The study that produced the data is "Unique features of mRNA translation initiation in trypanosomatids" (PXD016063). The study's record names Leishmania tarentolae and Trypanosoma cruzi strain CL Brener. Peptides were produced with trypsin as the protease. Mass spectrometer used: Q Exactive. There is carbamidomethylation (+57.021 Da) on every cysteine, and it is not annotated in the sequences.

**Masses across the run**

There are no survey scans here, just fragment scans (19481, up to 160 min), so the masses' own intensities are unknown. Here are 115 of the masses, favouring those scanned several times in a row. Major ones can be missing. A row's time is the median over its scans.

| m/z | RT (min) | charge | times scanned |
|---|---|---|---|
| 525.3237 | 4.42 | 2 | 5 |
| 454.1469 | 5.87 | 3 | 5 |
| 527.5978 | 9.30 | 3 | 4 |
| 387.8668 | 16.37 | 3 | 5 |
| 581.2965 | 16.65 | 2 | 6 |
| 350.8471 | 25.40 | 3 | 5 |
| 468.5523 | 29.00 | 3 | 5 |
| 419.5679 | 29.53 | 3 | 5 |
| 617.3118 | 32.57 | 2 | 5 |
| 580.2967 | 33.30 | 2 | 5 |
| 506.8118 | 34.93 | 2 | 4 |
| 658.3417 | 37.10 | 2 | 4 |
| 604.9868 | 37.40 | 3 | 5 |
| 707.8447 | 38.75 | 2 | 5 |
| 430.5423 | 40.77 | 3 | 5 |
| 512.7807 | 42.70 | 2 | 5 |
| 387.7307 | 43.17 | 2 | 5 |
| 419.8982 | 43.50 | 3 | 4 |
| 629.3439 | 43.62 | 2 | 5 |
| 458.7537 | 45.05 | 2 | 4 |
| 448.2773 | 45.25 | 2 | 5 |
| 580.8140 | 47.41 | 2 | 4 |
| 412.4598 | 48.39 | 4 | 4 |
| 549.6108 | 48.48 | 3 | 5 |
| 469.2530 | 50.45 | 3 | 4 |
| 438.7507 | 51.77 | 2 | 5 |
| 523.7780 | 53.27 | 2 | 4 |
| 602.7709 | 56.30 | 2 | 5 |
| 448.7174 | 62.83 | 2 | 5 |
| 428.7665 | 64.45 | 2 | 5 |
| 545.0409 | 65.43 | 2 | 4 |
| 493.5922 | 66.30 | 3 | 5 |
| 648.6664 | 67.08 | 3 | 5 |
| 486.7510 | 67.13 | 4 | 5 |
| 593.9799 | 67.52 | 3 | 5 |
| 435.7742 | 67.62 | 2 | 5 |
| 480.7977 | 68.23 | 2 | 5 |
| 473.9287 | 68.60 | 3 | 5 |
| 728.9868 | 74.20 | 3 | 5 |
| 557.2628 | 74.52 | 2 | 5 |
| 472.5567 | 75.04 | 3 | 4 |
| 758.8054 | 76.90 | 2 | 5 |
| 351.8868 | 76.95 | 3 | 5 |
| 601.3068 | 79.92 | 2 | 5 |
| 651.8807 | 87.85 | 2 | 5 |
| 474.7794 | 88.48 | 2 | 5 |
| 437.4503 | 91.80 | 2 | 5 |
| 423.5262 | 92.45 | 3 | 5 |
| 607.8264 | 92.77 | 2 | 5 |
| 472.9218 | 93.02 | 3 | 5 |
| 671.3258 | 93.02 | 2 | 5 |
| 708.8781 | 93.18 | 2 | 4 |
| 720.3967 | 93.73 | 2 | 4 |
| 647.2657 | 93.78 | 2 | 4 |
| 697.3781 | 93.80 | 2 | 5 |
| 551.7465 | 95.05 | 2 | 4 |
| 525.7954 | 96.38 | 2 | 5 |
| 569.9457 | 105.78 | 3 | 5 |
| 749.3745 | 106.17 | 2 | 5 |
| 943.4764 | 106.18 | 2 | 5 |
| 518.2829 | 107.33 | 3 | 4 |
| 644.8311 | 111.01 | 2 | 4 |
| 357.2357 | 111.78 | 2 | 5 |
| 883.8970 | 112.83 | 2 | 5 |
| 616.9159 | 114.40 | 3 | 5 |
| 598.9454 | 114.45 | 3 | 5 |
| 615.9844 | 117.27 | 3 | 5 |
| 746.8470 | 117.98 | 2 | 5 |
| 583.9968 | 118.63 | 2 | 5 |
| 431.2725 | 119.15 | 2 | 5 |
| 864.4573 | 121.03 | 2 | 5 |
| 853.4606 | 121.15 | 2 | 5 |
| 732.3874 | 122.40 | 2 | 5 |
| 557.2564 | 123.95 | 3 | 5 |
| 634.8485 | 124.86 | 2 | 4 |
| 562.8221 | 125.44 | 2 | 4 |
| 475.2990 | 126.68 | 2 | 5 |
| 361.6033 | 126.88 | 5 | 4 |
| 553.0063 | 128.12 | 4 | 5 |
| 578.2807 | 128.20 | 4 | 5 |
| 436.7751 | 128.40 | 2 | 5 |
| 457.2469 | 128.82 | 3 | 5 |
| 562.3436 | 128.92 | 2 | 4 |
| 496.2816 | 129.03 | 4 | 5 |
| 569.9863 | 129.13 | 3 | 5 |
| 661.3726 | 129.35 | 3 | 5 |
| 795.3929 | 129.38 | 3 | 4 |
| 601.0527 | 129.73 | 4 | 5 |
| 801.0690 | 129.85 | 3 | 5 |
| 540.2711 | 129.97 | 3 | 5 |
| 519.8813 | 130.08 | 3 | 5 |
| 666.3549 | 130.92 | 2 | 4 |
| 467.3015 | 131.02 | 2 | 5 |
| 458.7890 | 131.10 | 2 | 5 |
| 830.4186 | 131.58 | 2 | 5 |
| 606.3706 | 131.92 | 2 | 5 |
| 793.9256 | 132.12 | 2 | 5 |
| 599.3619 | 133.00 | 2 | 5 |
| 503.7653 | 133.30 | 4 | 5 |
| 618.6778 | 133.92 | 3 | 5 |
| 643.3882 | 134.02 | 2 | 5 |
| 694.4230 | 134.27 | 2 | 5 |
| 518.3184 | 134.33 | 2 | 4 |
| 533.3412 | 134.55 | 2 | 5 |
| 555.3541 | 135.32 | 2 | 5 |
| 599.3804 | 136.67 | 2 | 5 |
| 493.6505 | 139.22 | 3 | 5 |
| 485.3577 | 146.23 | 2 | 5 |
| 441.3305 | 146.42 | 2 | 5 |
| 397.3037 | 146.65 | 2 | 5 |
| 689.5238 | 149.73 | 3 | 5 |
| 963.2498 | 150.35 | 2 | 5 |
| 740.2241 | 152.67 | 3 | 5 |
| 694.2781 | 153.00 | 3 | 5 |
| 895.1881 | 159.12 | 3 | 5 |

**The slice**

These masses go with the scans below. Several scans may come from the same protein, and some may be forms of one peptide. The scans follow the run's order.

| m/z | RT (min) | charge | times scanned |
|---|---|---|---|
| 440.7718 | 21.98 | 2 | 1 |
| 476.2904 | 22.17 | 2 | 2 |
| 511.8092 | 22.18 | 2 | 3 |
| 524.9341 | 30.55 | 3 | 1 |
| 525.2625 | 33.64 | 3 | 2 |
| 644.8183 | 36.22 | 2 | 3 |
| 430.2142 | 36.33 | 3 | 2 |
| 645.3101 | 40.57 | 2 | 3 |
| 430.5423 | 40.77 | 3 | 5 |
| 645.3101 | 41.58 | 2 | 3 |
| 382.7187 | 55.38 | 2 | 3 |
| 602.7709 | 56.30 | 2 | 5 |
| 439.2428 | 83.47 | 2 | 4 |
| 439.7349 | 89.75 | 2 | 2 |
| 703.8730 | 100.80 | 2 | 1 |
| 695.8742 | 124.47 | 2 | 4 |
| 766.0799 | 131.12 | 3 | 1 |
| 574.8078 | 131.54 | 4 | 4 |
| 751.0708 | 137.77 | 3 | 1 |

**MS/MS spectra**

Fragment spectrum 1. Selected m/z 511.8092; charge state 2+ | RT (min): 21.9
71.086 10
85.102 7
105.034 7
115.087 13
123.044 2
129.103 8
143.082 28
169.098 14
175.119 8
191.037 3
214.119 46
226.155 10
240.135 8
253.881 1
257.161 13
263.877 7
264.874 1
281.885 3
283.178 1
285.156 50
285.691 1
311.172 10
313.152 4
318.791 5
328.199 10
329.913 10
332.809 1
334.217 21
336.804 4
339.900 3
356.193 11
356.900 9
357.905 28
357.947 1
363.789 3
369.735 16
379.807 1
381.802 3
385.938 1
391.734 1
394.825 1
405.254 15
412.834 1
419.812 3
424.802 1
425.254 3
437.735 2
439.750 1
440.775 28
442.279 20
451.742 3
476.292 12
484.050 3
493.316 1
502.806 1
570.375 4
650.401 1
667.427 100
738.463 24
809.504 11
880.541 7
Match: AAAAAPKPAVR
ID confidence: 0.99
From: RNA-binding protein, putative (Tc00.1047053511727.270, Q4DY32, Trypanosoma cruzi)
Explained peaks: 115.087 (a2) | 143.082 (b2) | 169.098 (internal AP) | 175.119 (y1) | 214.119 (b3) | 226.155 (internal PK) | 240.135 (internal AAP) | 257.161 (y2-NH3) | 285.156 (b4) | 285.691 (y5^2) | 311.172 (internal AAAP) | 328.199 (y3-NH3) | 334.217 (y6^2) | 356.193 (b5) | 369.735 (y7^2) | 405.254 (y8^2) | 425.254 (y4-NH3) | 440.775 (y9^2) | 442.279 (y4) | 476.292 (y10^2) | 493.316 (internal PKPAV) | 502.806 (parent-H2O^2) | 570.375 (y5) | 650.401 (y6-NH3) | 667.427 (y6) | 738.463 (y7) | 809.504 (y8) | 880.541 (y9)

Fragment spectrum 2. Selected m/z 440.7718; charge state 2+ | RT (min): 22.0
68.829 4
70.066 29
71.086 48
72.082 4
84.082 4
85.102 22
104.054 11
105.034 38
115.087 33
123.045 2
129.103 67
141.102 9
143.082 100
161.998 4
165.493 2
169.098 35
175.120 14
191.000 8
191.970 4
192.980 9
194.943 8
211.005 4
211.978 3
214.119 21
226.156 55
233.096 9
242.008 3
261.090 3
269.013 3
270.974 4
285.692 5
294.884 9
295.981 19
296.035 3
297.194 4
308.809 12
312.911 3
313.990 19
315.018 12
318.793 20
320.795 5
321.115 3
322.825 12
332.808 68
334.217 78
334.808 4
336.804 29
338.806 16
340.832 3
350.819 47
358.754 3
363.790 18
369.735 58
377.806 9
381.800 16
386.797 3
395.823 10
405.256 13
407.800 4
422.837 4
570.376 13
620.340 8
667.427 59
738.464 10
Relative to scan 1, this peptide measures about 142.07 Da lighter. Recurring here: scan 1's y1, y5, y5^2, y6, y6^2, y7, y7^2 and y8^2.
Match: AAAPKPAVR
ID confidence: 0.98
From: RNA-binding protein, putative (Tc00.1047053511727.270, Q4DY32, Trypanosoma cruzi)
Explained peaks: 70.066 (immonium P) | 72.082 (immonium V) | 84.082 (immonium K-NH3) | 115.087 (a2) | 143.082 (b2) | 175.120 (y1) | 214.119 (b3) | 285.692 (y5^2) | 297.194 (internal APK) | 334.217 (y6^2) | 369.735 (y7^2) | 405.256 (y8^2) | 570.376 (y5) | 667.427 (y6) | 738.464 (y7)

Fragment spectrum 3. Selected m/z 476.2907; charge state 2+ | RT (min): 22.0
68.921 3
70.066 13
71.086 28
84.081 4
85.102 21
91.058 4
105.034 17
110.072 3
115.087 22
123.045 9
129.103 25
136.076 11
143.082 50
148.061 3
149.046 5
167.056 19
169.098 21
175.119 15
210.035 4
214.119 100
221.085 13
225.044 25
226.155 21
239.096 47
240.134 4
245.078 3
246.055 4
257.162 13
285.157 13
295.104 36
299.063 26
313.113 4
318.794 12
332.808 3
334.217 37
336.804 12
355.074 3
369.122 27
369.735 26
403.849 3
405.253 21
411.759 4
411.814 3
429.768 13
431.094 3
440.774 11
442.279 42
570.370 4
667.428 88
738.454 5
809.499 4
Compared with scan 1, the neutral mass is about 71.04 Da lighter. Shared peaks include that scan's y4, y5, y6, y6^2, y7^2, y8, y8^2 and y9^2.
Match: AAAAPKPAVR
ID confidence: 0.99
From: RNA-binding protein, putative (Tc00.1047053511727.270, Q4DY32, Trypanosoma cruzi)
Explained peaks: 70.066 (immonium P) | 84.081 (immonium K-NH3) | 115.087 (a2) | 143.082 (b2) | 169.098 (internal AP) | 175.119 (y1) | 214.119 (b3) | 226.155 (internal PK) | 240.134 (internal AAP) | 257.162 (y2-NH3) | 285.157 (b4) | 334.217 (y6^2) | 369.735 (y7^2) | 405.253 (y8^2) | 440.774 (y9^2) | 442.279 (y4) | 570.370 (y5) | 667.428 (y6) | 809.499 (y8)

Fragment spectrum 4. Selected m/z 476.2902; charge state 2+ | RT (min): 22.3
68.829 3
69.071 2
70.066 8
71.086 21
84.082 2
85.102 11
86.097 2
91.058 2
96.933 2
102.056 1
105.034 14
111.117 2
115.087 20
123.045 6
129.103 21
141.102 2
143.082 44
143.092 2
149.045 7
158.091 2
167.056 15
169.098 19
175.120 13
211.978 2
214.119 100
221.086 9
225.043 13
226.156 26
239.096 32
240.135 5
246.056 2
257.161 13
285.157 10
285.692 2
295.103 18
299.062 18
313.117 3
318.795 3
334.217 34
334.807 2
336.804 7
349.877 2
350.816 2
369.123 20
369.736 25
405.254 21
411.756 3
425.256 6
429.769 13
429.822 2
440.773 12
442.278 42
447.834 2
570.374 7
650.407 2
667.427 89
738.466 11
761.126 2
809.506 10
The same precursor as scan 3 and at about the same time. The peaks in common include that scan's y4, y5, y6, y6^2, y7^2, y8, y8^2 and y9^2.
Match: AAAAPKPAVR
ID confidence: 0.99
From: RNA-binding protein, putative (Tc00.1047053511727.270, Q4DY32, Trypanosoma cruzi)
Explained peaks: 70.066 (immonium P) | 84.082 (immonium K-NH3) | 115.087 (a2) | 141.102 (internal AP-CO) | 143.082 (b2) | 158.091 (y1-NH3) | 169.098 (internal AP) | 175.120 (y1) | 214.119 (b3) | 226.156 (internal PK) | 240.135 (internal AAP) | 257.161 (y2-NH3) | 285.157 (b4) | 285.692 (y5^2) | 334.217 (y6^2) | 369.736 (y7^2) | 405.254 (y8^2) | 425.256 (y4-NH3) | 440.773 (y9^2) | 442.278 (y4) | 570.374 (y5) | 650.407 (y6-NH3) | 667.427 (y6) | 738.466 (y7) | 809.506 (y8)

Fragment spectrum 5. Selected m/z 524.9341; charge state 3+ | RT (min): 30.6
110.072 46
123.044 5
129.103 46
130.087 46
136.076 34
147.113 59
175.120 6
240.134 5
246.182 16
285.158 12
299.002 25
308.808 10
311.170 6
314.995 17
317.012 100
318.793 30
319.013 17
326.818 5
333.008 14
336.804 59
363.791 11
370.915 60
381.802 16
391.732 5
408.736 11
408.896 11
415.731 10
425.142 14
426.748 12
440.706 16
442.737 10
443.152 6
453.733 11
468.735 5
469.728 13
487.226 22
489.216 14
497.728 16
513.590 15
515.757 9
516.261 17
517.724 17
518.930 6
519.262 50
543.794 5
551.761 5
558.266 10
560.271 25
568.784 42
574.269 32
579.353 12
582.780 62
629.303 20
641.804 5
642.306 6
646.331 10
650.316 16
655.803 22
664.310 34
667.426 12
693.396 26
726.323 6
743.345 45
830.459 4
Match: QRSDAANHNGLYVK
ID confidence: 0.99
From: RNA-binding protein, putative (Tc00.1047053511727.270, Q4DY32, Trypanosoma cruzi)
Explained peaks: 110.072 (immonium H) | 129.103 (y1-H2O) | 130.087 (y1-NH3) | 136.076 (immonium Y) | 147.113 (y1) | 246.182 (y2) | 285.158 (internal NGL) | 415.731 (y7^2) | 440.706 (b8^2) | 487.226 (b4) | 489.216 (b9-NH3^2) | 497.728 (b9^2) | 517.724 (b10-NH3^2) | 518.930 (parent-H2O^3) | 519.262 (parent-NH3^3) | 543.794 (y10^2) | 558.266 (b5) | 574.269 (b11-NH3^2) | 579.353 (y5) | 582.780 (b11^2) | 629.303 (b6) | 655.803 (b12-NH3^2) | 664.310 (b12^2) | 693.396 (y6) | 726.323 (b7-NH3) | 743.345 (b7) | 830.459 (y7)

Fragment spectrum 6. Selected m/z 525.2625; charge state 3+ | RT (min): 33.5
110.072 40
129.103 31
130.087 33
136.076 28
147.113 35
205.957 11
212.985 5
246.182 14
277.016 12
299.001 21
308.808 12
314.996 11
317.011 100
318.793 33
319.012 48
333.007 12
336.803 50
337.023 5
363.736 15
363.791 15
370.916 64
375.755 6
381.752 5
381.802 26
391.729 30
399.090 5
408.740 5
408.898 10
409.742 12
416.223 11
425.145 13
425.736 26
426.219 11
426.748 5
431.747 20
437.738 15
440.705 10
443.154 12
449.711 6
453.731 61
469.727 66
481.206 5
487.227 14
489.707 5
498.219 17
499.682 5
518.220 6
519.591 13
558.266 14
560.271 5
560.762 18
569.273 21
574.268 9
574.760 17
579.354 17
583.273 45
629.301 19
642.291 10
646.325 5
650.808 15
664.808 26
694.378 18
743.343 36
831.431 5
Compared with scan 5, the neutral mass is about 0.99 Da heavier. The peaks in common include that scan's b4, b5, b6, b7, b8^2, y1, y2 and y5. Moved by the same mass, divided by the ion's charge: scan 5's b9^2 to 498.219, b11^2 to 583.273, b12^2 to 664.808, y6 to 694.378, y7 to 831.431.
Match: QRSDAANHN(+0.98)GLYVK
ID confidence: 0.99
From: RNA-binding protein, putative (Tc00.1047053511727.270, Q4DY32, Trypanosoma cruzi)
Explained peaks: 110.072 (immonium H) | 129.103 (y1-H2O) | 130.087 (y1-NH3) | 136.076 (immonium Y) | 147.113 (y1) | 246.182 (y2) | 416.223 (y7^2) | 440.705 (b8^2) | 487.227 (b4) | 489.707 (b9-NH3^2) | 498.219 (b9^2) | 518.220 (b10-NH3^2) | 519.591 (parent-NH3^3) | 558.266 (b5) | 574.268 (b11-H2O^2) | 574.760 (b11-NH3^2) | 579.354 (y5) | 583.273 (b11^2) | 629.301 (b6) | 664.808 (b12^2) | 694.378 (y6) | 743.343 (b7) | 831.431 (y7)

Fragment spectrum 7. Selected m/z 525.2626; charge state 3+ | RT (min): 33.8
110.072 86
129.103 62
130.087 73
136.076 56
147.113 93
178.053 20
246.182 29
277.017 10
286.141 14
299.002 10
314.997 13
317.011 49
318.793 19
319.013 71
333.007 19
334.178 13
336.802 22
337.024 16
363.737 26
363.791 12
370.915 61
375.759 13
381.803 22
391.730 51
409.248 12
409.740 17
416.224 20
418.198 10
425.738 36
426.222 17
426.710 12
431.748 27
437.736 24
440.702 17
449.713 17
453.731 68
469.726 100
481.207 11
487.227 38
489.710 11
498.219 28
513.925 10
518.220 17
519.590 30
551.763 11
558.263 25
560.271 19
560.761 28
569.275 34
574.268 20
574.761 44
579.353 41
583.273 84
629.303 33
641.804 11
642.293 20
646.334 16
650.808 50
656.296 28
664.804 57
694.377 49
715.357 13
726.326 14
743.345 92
The same precursor as scan 6 and at about the same time. The peaks in common include scan 6's b9^2, b11^2, b12^2, y1, y2, y5, y6 and y7^2.
Match: QRSDAANHN(+0.98)GLYVK
ID confidence: 0.99
From: RNA-binding protein, putative (Tc00.1047053511727.270, Q4DY32, Trypanosoma cruzi)
Explained peaks: 110.072 (immonium H) | 129.103 (y1-H2O) | 130.087 (y1-NH3) | 136.076 (immonium Y) | 147.113 (y1) | 246.182 (y2) | 286.141 (internal N(+0.98)GL) | 334.178 (internal GLY) | 409.248 (y3) | 416.224 (y7^2) | 440.702 (b8^2) | 487.227 (b4) | 489.710 (b9-NH3^2) | 498.219 (b9^2) | 518.220 (b10-NH3^2) | 519.590 (parent-NH3^3) | 558.263 (b5) | 574.268 (b11-H2O^2) | 574.761 (b11-NH3^2) | 579.353 (y5) | 583.273 (b11^2) | 629.303 (b6) | 656.296 (b12-NH3^2) | 664.804 (b12^2) | 694.377 (y6) | 743.345 (b7)

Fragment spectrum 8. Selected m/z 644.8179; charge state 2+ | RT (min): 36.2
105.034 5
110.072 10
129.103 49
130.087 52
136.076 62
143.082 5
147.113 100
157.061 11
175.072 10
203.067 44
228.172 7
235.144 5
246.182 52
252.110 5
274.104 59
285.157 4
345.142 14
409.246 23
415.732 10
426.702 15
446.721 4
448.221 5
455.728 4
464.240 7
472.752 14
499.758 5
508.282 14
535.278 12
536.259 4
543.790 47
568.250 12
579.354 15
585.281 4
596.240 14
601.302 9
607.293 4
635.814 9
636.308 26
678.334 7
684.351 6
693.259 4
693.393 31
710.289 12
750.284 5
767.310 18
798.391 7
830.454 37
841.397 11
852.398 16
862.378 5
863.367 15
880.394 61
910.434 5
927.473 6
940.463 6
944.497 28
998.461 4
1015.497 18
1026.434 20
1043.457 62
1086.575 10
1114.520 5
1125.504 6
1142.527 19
Against scan 5, the neutral mass is about 284.16 Da lighter. Recurring here: that scan's y1, y2, y5, y6, y7, y7^2 and y10^2. Shifted by that mass: that scan's b4 to 203.067 (b2 here), b5 to 274.104 (b3 here), b6 to 345.142 (b4 here).
Match: SDAANHNGLYVK
ID confidence: 0.99
From: RNA-binding protein, putative (Tc00.1047053511727.270, Q4DY32, Trypanosoma cruzi)
Explained peaks: 110.072 (immonium H) | 129.103 (y1-H2O) | 130.087 (y1-NH3) | 136.076 (immonium Y) | 143.082 (internal AA) | 147.113 (y1) | 175.072 (a2) | 203.067 (b2) | 228.172 (y2-H2O) | 246.182 (y2) | 252.110 (internal NH) | 274.104 (b3) | 285.157 (internal NGL) | 345.142 (b4) | 409.246 (y3) | 415.732 (y7^2) | 448.221 (internal NGLY) | 464.240 (y8-NH3^2) | 472.752 (y8^2) | 499.758 (y9-NH3^2) | 535.278 (y10-NH3^2) | 543.790 (y10^2) | 568.250 (a6) | 579.354 (y5) | 596.240 (b6) | 601.302 (y11^2) | 635.814 (parent-H2O^2) | 636.308 (parent-NH3^2) | 693.259 (b7-NH3) | 693.393 (y6) | 710.289 (b7) | 750.284 (b8-NH3) | 767.310 (b8) | 830.454 (y7) | 852.398 (a9) | 862.378 (b9-H2O) | 863.367 (b9-NH3) | 880.394 (b9) | 927.473 (y8-NH3) | 944.497 (y8) | 1026.434 (b10-NH3) | 1043.457 (b10) | 1086.575 (y10) | 1125.504 (b11-NH3) | 1142.527 (b11)

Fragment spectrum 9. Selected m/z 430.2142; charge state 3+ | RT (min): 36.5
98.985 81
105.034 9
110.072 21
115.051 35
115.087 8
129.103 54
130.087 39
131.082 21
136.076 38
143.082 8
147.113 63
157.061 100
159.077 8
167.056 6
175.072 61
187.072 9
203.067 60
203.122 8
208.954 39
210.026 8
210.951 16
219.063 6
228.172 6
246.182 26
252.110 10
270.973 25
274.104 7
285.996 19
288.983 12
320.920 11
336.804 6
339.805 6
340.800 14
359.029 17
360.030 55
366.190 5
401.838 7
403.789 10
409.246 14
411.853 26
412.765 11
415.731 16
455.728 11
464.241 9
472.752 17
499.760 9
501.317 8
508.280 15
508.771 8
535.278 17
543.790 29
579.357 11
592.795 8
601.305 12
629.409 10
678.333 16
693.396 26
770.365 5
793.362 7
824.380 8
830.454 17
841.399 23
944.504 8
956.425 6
The same neutral mass as scan 8, in a different charge state and at about the same time. Recurring here: scan 8's y5, y6, y7, y7^2, y8, y8^2, y10^2 and y11^2.
Match: SDAANHNGLYVK
ID confidence: 0.99
From: RNA-binding protein, putative (Tc00.1047053511727.270, Q4DY32, Trypanosoma cruzi)
Explained peaks: 110.072 (immonium H) | 115.087 (internal AA-CO) | 129.103 (y1-H2O) | 130.087 (y1-NH3) | 136.076 (immonium Y) | 143.082 (internal AA) | 147.113 (y1) | 159.077 (internal DA-CO) | 175.072 (a2) | 187.072 (internal DA) | 203.067 (b2) | 228.172 (y2-H2O) | 246.182 (y2) | 252.110 (internal NH) | 274.104 (b3) | 409.246 (y3) | 415.731 (y7^2) | 464.241 (y8-NH3^2) | 472.752 (y8^2) | 499.760 (y9-NH3^2) | 535.278 (y10-NH3^2) | 543.790 (y10^2) | 579.357 (y5) | 592.795 (y11-NH3^2) | 601.305 (y11^2) | 693.396 (y6) | 830.454 (y7) | 944.504 (y8)

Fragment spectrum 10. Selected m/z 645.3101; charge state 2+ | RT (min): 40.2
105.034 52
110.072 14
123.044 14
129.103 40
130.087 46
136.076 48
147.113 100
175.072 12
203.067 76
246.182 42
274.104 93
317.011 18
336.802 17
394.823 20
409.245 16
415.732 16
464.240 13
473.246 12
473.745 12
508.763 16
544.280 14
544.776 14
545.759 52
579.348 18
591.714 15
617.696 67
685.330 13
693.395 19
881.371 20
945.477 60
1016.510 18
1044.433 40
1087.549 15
Compared with scan 8, the neutral mass is about 0.98 Da heavier. Recurring here: that scan's b2, b3, y1, y2, y3, y5, y6 and y7^2. Shifted by that mass, divided by the ion's charge: scan 8's b9 to 881.371, b10 to 1044.433, y8 to 945.477, y8^2 to 473.246, y10 to 1087.549.
Match: SDAAN(+0.98)HNGLYVK
ID confidence: 0.98
From: RNA-binding protein, putative (Tc00.1047053511727.270, Q4DY32, Trypanosoma cruzi)
Explained peaks: 110.072 (immonium H) | 129.103 (y1-H2O) | 130.087 (y1-NH3) | 136.076 (immonium Y) | 147.113 (y1) | 175.072 (a2) | 203.067 (b2) | 246.182 (y2) | 274.104 (b3) | 409.245 (y3) | 415.732 (y7^2) | 473.246 (y8^2) | 473.745 (y8^2 iso1) | 508.763 (y9^2) | 544.280 (y10^2) | 579.348 (y5) | 693.395 (y6) | 881.371 (b9) | 945.477 (y8) | 1016.510 (y9) | 1044.433 (b10) | 1087.549 (y10)

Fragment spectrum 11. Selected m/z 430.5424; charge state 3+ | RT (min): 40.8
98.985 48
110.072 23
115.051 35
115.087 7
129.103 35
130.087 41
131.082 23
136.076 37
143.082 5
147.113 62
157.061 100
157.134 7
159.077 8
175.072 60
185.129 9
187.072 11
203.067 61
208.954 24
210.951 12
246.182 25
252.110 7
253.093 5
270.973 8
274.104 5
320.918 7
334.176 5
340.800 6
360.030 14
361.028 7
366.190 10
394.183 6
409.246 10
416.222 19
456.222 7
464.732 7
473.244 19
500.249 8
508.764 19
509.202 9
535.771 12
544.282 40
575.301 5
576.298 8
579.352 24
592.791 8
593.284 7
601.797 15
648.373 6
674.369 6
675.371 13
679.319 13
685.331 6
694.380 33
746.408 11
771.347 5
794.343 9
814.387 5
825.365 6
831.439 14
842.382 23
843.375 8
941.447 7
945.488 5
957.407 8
Same neutral mass as scan 10, at another charge. A modification may sit on another residue here, which would move the fragments between the two sites. The peaks in common include that scan's y1, y2, y3, y5, y8, y8^2, y9^2 and y10^2.
Match: SDAANHN(+0.98)GLYVK
ID confidence: 0.99
From: RNA-binding protein, putative (Tc00.1047053511727.270, Q4DY32, Trypanosoma cruzi)
Explained peaks: 110.072 (immonium H) | 115.087 (internal AA-CO) | 129.103 (y1-H2O) | 130.087 (y1-NH3) | 136.076 (immonium Y) | 143.082 (internal AA) | 147.113 (y1) | 159.077 (internal DA-CO) | 175.072 (a2) | 187.072 (internal DA) | 203.067 (b2) | 246.182 (y2) | 252.110 (internal NH) | 253.093 (internal HN(+0.98)) | 274.104 (b3) | 334.176 (internal GLY) | 394.183 (internal AANH) | 409.246 (y3) | 416.222 (y7^2) | 464.732 (y8-NH3^2) | 473.244 (y8^2) | 500.249 (y9-NH3^2) | 508.764 (y9^2) | 535.771 (y10-NH3^2) | 544.282 (y10^2) | 579.352 (y5) | 592.791 (y11-H2O^2) | 593.284 (y11-NH3^2) | 601.797 (y11^2) | 694.380 (y6) | 831.439 (y7) | 945.488 (y8)

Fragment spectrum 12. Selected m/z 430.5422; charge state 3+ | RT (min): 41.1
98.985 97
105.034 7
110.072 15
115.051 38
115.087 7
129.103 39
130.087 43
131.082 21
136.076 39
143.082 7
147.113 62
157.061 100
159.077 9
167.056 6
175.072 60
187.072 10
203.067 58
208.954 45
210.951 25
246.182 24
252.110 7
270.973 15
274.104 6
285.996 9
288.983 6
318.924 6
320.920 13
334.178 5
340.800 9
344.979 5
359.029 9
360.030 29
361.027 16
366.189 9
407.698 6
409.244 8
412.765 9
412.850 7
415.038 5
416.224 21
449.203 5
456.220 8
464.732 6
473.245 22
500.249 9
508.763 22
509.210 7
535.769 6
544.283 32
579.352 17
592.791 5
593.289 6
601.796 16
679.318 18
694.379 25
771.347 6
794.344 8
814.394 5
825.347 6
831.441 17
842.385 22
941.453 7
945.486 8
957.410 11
Same precursor as scan 11 and at about the same time. Shared peaks include that scan's y6, y7, y7^2, y8, y8^2, y9^2, y10^2 and y11^2.
Match: SDAANHN(+0.98)GLYVK
ID confidence: 0.99
From: RNA-binding protein, putative (Tc00.1047053511727.270, Q4DY32, Trypanosoma cruzi)
Explained peaks: 110.072 (immonium H) | 115.087 (internal AA-CO) | 129.103 (y1-H2O) | 130.087 (y1-NH3) | 136.076 (immonium Y) | 143.082 (internal AA) | 147.113 (y1) | 159.077 (internal DA-CO) | 175.072 (a2) | 187.072 (internal DA) | 203.067 (b2) | 246.182 (y2) | 252.110 (internal NH) | 274.104 (b3) | 334.178 (internal GLY) | 409.244 (y3) | 416.224 (y7^2) | 449.203 (internal N(+0.98)GLY) | 464.732 (y8-NH3^2) | 473.245 (y8^2) | 500.249 (y9-NH3^2) | 508.763 (y9^2) | 535.769 (y10-NH3^2) | 544.283 (y10^2) | 579.352 (y5) | 592.791 (y11-H2O^2) | 593.289 (y11-H2O^2 iso1) | 601.796 (y11^2) | 694.379 (y6) | 831.441 (y7) | 945.486 (y8)

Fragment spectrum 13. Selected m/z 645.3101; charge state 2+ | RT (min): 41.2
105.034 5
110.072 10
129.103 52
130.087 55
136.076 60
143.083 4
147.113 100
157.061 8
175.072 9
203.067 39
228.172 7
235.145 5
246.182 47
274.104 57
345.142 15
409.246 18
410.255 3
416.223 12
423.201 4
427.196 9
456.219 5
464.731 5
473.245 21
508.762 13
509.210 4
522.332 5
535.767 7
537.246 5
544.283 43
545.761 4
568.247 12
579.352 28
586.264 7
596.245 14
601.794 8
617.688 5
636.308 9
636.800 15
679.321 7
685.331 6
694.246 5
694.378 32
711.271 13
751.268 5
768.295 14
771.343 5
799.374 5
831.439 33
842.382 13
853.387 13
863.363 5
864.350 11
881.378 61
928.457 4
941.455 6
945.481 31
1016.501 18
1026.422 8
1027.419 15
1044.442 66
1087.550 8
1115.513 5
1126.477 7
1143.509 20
The same precursor as scan 10. A modification may sit on another residue here, which would move the fragments between the two sites. The peaks in common include that scan's y2, y3, y5, y8, y8^2, y9^2, y10 and y10^2.
Match: SDAANHN(+0.98)GLYVK
ID confidence: 0.99
From: RNA-binding protein, putative (Tc00.1047053511727.270, Q4DY32, Trypanosoma cruzi)
Explained peaks: 110.072 (immonium H) | 129.103 (y1-H2O) | 130.087 (y1-NH3) | 136.076 (immonium Y) | 143.083 (internal AA) | 147.113 (y1) | 175.072 (a2) | 203.067 (b2) | 228.172 (y2-H2O) | 246.182 (y2) | 274.104 (b3) | 345.142 (b4) | 409.246 (y3) | 416.223 (y7^2) | 423.201 (internal HN(+0.98)GL) | 464.731 (y8-NH3^2) | 473.245 (y8^2) | 508.762 (y9^2) | 522.332 (y4) | 535.767 (y10-NH3^2) | 544.283 (y10^2) | 568.247 (a6) | 579.352 (y5) | 596.245 (b6) | 601.794 (y11^2) | 636.308 (parent-H2O^2) | 636.800 (parent-NH3^2) | 694.246 (b7-NH3) | 694.378 (y6) | 711.271 (b7) | 751.268 (b8-NH3) | 768.295 (b8) | 831.439 (y7) | 853.387 (a9) | 863.363 (b9-H2O) | 864.350 (b9-NH3) | 881.378 (b9) | 928.457 (y8-NH3) | 945.481 (y8) | 1026.422 (b10-H2O) | 1027.419 (b10-NH3) | 1044.442 (b10) | 1087.550 (y10) | 1115.513 (a11) | 1126.477 (b11-NH3) | 1143.509 (b11)

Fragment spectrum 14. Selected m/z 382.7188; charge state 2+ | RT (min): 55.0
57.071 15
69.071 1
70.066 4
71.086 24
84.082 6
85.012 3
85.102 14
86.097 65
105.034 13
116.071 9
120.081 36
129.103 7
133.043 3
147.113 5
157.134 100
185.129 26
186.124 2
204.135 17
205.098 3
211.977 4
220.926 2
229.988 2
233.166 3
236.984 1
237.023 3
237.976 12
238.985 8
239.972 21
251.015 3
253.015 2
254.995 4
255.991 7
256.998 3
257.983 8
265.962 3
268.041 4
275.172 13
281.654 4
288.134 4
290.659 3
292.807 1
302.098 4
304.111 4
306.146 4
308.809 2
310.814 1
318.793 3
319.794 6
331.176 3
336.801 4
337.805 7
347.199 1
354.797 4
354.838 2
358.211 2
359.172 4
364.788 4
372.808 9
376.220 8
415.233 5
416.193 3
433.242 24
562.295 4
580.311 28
Match: ALFGTAGK
ID confidence: 0.99
From: RNA-binding protein, putative (Tc00.1047053511727.270, Q4DY32, Trypanosoma cruzi)
Explained peaks: 84.082 (immonium K-NH3) | 86.097 (immonium L/I) | 120.081 (immonium F) | 129.103 (y1-H2O) | 147.113 (y1) | 157.134 (a2) | 185.129 (b2) | 186.124 (y2-H2O) | 204.135 (y2) | 205.098 (internal FG) | 275.172 (y3) | 281.654 (y6-H2O^2) | 288.134 (internal FGT-H2O) | 290.659 (y6^2) | 306.146 (internal FGT) | 347.199 (y7^2) | 358.211 (y4-H2O) | 376.220 (y4) | 415.233 (y5-H2O) | 433.242 (y5) | 562.295 (y6-H2O) | 580.311 (y6)

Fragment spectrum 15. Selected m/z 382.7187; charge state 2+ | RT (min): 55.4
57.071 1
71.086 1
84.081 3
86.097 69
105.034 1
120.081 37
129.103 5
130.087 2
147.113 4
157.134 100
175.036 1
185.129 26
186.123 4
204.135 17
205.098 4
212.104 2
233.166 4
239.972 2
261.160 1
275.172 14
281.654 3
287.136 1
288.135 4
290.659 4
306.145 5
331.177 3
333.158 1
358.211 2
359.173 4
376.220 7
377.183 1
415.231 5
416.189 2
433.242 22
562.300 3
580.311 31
The same precursor as scan 14 and at about the same time. The peaks in common include scan 14's b2, y1, y2, y3, y4, y5, y6 and y6^2.
Match: ALFGTAGK
ID confidence: 0.99
From: RNA-binding protein, putative (Tc00.1047053511727.270, Q4DY32, Trypanosoma cruzi)
Explained peaks: 84.081 (immonium K-NH3) | 86.097 (immonium L/I) | 120.081 (immonium F) | 129.103 (y1-H2O) | 130.087 (y1-NH3) | 147.113 (y1) | 157.134 (a2) | 185.129 (b2) | 186.123 (y2-H2O) | 204.135 (y2) | 205.098 (internal FG) | 233.166 (internal LF-CO) | 261.160 (internal LF) | 275.172 (y3) | 281.654 (y6-H2O^2) | 287.136 (internal GTAG) | 288.135 (internal FGT-H2O) | 290.659 (y6^2) | 306.145 (internal FGT) | 358.211 (y4-H2O) | 376.220 (y4) | 377.183 (internal FGTA) | 415.231 (y5-H2O) | 433.242 (y5) | 562.300 (y6-H2O) | 580.311 (y6)

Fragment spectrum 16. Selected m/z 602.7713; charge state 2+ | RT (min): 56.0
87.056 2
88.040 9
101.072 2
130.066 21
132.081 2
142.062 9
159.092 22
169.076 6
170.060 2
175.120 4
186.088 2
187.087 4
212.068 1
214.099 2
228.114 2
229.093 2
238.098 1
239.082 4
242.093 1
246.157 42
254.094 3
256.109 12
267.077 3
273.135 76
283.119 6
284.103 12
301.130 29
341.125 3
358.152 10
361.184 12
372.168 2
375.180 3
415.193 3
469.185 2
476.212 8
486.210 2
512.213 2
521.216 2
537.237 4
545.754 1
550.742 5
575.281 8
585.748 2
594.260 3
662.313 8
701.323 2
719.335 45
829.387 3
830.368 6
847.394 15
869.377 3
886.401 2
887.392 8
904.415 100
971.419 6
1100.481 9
Match: NWGQGSVDDAR
ID confidence: 0.99
From: RNA-binding protein, putative (Tc00.1047053511727.270, Q4DY32, Trypanosoma cruzi)
Explained peaks: 87.056 (a1) | 88.040 (immonium D) | 101.072 (immonium Q) | 159.092 (immonium W) | 175.120 (y1) | 186.088 (internal GQ) | 246.157 (y2) | 273.135 (a2) | 283.119 (b2-H2O) | 284.103 (b2-NH3) | 301.130 (b2) | 341.125 (b3-NH3) | 358.152 (b3) | 361.184 (y3) | 372.168 (internal WGQ) | 415.193 (y8-H2O^2) | 469.185 (b4-NH3) | 476.212 (y4) | 486.210 (b4) | 537.237 (y10-NH3^2) | 545.754 (y10^2) | 575.281 (y5) | 594.260 (parent-NH3^2) | 662.313 (y6) | 701.323 (y7-H2O) | 719.335 (y7) | 829.387 (y8-H2O) | 830.368 (y8-NH3) | 847.394 (y8) | 886.401 (y9-H2O) | 887.392 (y9-NH3) | 904.415 (y9)

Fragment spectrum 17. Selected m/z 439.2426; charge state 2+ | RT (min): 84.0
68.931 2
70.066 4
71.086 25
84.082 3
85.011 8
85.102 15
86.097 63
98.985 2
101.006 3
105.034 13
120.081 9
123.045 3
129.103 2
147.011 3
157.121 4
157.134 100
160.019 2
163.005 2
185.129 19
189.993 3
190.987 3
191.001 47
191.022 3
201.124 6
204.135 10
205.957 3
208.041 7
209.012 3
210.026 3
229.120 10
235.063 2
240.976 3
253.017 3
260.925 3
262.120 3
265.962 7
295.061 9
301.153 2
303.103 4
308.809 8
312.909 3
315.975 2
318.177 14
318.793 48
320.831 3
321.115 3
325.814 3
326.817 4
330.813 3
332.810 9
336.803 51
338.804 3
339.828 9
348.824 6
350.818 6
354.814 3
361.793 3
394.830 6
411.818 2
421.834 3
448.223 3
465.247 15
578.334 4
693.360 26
Match: AIDLFNGK
ID confidence: 0.98
From: RNA-binding protein, putative (Tc00.1047053511727.270, Q4DY32, Trypanosoma cruzi)
Explained peaks: 84.082 (immonium K-NH3) | 86.097 (immonium L/I) | 120.081 (immonium F) | 129.103 (y1-H2O) | 157.134 (a2) | 185.129 (b2) | 201.124 (internal ID-CO) | 204.135 (y2) | 229.120 (internal ID) | 262.120 (internal FN) | 301.153 (y3-NH3) | 318.177 (y3) | 448.223 (y4-NH3) | 465.247 (y4) | 578.334 (y5) | 693.360 (y6)

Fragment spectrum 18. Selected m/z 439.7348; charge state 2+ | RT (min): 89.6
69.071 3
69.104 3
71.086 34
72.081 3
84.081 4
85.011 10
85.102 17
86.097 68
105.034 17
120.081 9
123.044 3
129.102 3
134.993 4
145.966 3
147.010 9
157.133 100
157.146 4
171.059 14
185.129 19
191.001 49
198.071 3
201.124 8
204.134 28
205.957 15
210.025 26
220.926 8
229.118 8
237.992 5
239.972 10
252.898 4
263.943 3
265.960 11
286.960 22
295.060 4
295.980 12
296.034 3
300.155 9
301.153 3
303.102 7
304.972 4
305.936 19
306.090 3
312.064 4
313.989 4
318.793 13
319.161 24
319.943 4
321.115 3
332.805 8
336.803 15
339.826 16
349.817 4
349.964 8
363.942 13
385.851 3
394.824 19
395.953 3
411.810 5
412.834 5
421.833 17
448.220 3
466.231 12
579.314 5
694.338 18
Compared with scan 17, this peptide measures about 0.98 Da heavier. Recurring here: that scan's b2 and y2. Shifted by that mass: scan 17's y3 to 319.161, y4 to 466.231, y5 to 579.314, y6 to 694.338.
Match: AIDLFN(+0.98)GK
ID confidence: 0.99
From: RNA-binding protein, putative (Tc00.1047053511727.270, Q4DY32, Trypanosoma cruzi)
Explained peaks: 84.081 (immonium K-NH3) | 86.097 (immonium L/I) | 120.081 (immonium F) | 129.102 (y1-H2O) | 157.133 (a2) | 185.129 (b2) | 204.134 (y2) | 300.155 (b3) | 301.153 (y3-H2O) | 319.161 (y3) | 448.220 (y4-H2O) | 466.231 (y4) | 579.314 (y5) | 694.338 (y6)

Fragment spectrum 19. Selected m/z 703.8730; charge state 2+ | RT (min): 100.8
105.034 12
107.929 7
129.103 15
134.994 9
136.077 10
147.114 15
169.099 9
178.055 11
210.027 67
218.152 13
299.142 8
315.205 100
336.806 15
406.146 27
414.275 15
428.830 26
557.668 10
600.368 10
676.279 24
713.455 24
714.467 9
Match: EFM(+15.99)GNVLSVVPAK
ID confidence: 0.99
From: RNA-binding protein, putative (Tc00.1047053511727.270, Q4DY32, Trypanosoma cruzi)
Explained peaks: 129.103 (y1-H2O) | 147.114 (y1) | 169.099 (internal PA) | 218.152 (y2) | 315.205 (y3) | 406.146 (b3-H2O) | 414.275 (y4) | 600.368 (y6) | 676.279 (b6-H2O) | 713.455 (y7)

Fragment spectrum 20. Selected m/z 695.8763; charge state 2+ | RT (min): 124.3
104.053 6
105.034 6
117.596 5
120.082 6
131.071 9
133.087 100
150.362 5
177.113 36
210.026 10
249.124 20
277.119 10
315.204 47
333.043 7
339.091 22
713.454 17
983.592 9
Match: EFMGNVLSVVPAK
ID confidence: 0.90
From: RNA-binding protein, putative (Tc00.1047053511727.270, Q4DY32, Trypanosoma cruzi)
Explained peaks: 104.053 (immonium M) | 120.082 (immonium F) | 249.124 (a2) | 277.119 (b2) | 315.204 (y3) | 713.454 (y7) | 983.592 (y10)

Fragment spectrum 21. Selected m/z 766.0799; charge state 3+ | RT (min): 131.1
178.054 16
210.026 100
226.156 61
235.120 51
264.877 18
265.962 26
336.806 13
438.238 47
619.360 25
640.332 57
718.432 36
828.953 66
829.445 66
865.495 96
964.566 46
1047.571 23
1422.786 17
Match: TTPKPDPHANSSVVFVSPIFR
ID confidence: 0.90
From: RNA-binding protein, putative (Tc00.1047053511727.270, Q4DY32, Trypanosoma cruzi)
Explained peaks: 226.156 (internal PK) | 235.120 (internal PH) | 438.238 (internal PKPD) | 619.360 (y5) | 640.332 (b6) | 718.432 (y6) | 828.953 (y15^2) | 865.495 (y7) | 964.566 (y8) | 1047.571 (y19^2) | 1422.786 (y13)

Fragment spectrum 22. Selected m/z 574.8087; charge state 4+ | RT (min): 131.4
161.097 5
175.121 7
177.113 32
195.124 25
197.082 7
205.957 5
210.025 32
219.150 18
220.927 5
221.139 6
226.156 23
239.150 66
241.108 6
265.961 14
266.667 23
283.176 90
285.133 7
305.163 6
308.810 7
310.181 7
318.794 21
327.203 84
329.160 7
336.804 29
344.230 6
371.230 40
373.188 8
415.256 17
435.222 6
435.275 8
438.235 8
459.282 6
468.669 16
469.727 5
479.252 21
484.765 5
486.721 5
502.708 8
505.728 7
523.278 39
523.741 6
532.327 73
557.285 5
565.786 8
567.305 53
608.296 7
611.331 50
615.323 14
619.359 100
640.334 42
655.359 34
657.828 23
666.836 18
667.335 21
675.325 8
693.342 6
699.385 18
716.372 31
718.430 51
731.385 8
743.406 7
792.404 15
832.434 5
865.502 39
The same neutral mass as scan 21, at another charge and at about the same time. Shared peaks include scan 21's b6, y5, y6 and y7.
Match: TTPKPDPHANSSVVFVSPIFR
ID confidence: 0.90
From: RNA-binding protein, putative (Tc00.1047053511727.270, Q4DY32, Trypanosoma cruzi)
Explained peaks: 175.121 (y1) | 266.667 (y4^2) | 305.163 (y2-NH3) | 310.181 (y5^2) | 327.203 (internal TPK) | 435.275 (y3) | 438.235 (internal PKPD) | 532.327 (y4) | 608.296 (b12-H2O^2) | 619.359 (y5) | 640.334 (b6) | 657.828 (b13-H2O^2) | 666.836 (b13^2) | 667.335 (b13^2 iso1) | 716.372 (b14^2) | 718.430 (y6) | 865.502 (y7)

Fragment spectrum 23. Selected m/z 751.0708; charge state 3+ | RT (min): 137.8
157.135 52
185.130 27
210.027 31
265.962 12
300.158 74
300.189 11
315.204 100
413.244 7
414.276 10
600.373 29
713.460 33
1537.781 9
Match: AIDLFN(+0.98)GKEFMGNVLSVVPAK via the M+1 peak
ID confidence: 0.55
Alternative assignments: AIDLFNGKEFMGNVLSVVPAK via the M+2 peak (0.20); AIDLFNGKEFMGN(+0.98)VLSVVPAK via the M+1 peak (0.10)
Either deamidation, or the instrument picked a heavier isotope.
From: RNA-binding protein, putative (Tc00.1047053511727.270, Q4DY32, Trypanosoma cruzi)
Explained peaks (best match): 157.135 (a2) | 185.130 (b2) | 300.158 (b3) | 315.204 (y3) | 413.244 (b4) | 414.276 (y4) | 600.373 (y6) | 713.460 (y7)

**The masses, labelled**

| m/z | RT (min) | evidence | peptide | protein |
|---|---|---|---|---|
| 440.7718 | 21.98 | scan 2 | AAAPKPAVR | RNA-binding protein, putative (Q4DY32) |
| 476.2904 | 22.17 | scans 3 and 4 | AAAAPKPAVR | RNA-binding protein, putative (Q4DY32) |
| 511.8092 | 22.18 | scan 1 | AAAAAPKPAVR | RNA-binding protein, putative (Q4DY32) |
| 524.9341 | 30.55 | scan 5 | QRSDAANHNGLYVK | RNA-binding protein, putative (Q4DY32) |
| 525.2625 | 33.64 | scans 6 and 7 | QRSDAANHN(+0.98)GLYVK | RNA-binding protein, putative (Q4DY32) |
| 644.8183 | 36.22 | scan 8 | SDAANHNGLYVK | RNA-binding protein, putative (Q4DY32) |
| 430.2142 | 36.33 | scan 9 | SDAANHNGLYVK | RNA-binding protein, putative (Q4DY32) |
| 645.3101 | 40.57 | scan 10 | SDAAN(+0.98)HNGLYVK | RNA-binding protein, putative (Q4DY32) |
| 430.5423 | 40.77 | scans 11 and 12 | SDAANHN(+0.98)GLYVK | RNA-binding protein, putative (Q4DY32) |
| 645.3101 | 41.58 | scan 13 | SDAANHN(+0.98)GLYVK | RNA-binding protein, putative (Q4DY32) |
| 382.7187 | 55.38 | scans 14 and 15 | ALFGTAGK | RNA-binding protein, putative (Q4DY32) |
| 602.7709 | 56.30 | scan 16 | NWGQGSVDDAR | RNA-binding protein, putative (Q4DY32) |
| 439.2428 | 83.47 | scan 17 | AIDLFNGK | RNA-binding protein, putative (Q4DY32) |
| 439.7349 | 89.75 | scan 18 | AIDLFN(+0.98)GK | RNA-binding protein, putative (Q4DY32) |
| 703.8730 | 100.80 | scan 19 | EFM(+15.99)GNVLSVVPAK | RNA-binding protein, putative (Q4DY32) |
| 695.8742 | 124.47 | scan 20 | EFMGNVLSVVPAK | RNA-binding protein, putative (Q4DY32) |
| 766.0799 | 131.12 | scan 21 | TTPKPDPHANSSVVFVSPIFR | RNA-binding protein, putative (Q4DY32) |
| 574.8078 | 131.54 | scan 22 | TTPKPDPHANSSVVFVSPIFR | RNA-binding protein, putative (Q4DY32) |
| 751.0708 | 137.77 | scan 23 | AIDLFN(+0.98)GKEFMGNVLSVVPAK via the M+1 peak (uncertain) | RNA-binding protein, putative (Q4DY32) |

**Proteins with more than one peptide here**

- Scans 1, 2, 3, 4, 5, 6, 7, 8, 9, 10, 11, 12, 13, 14, 15, 16, 17, 18, 19, 20, 21, 22 and 23: 11 peptides of RNA-binding protein, putative (Tc00.1047053511727.270, Q4DY32, Trypanosoma cruzi). These scans cover residues 54-64, 68-100 and 125-166 of its 257 residues.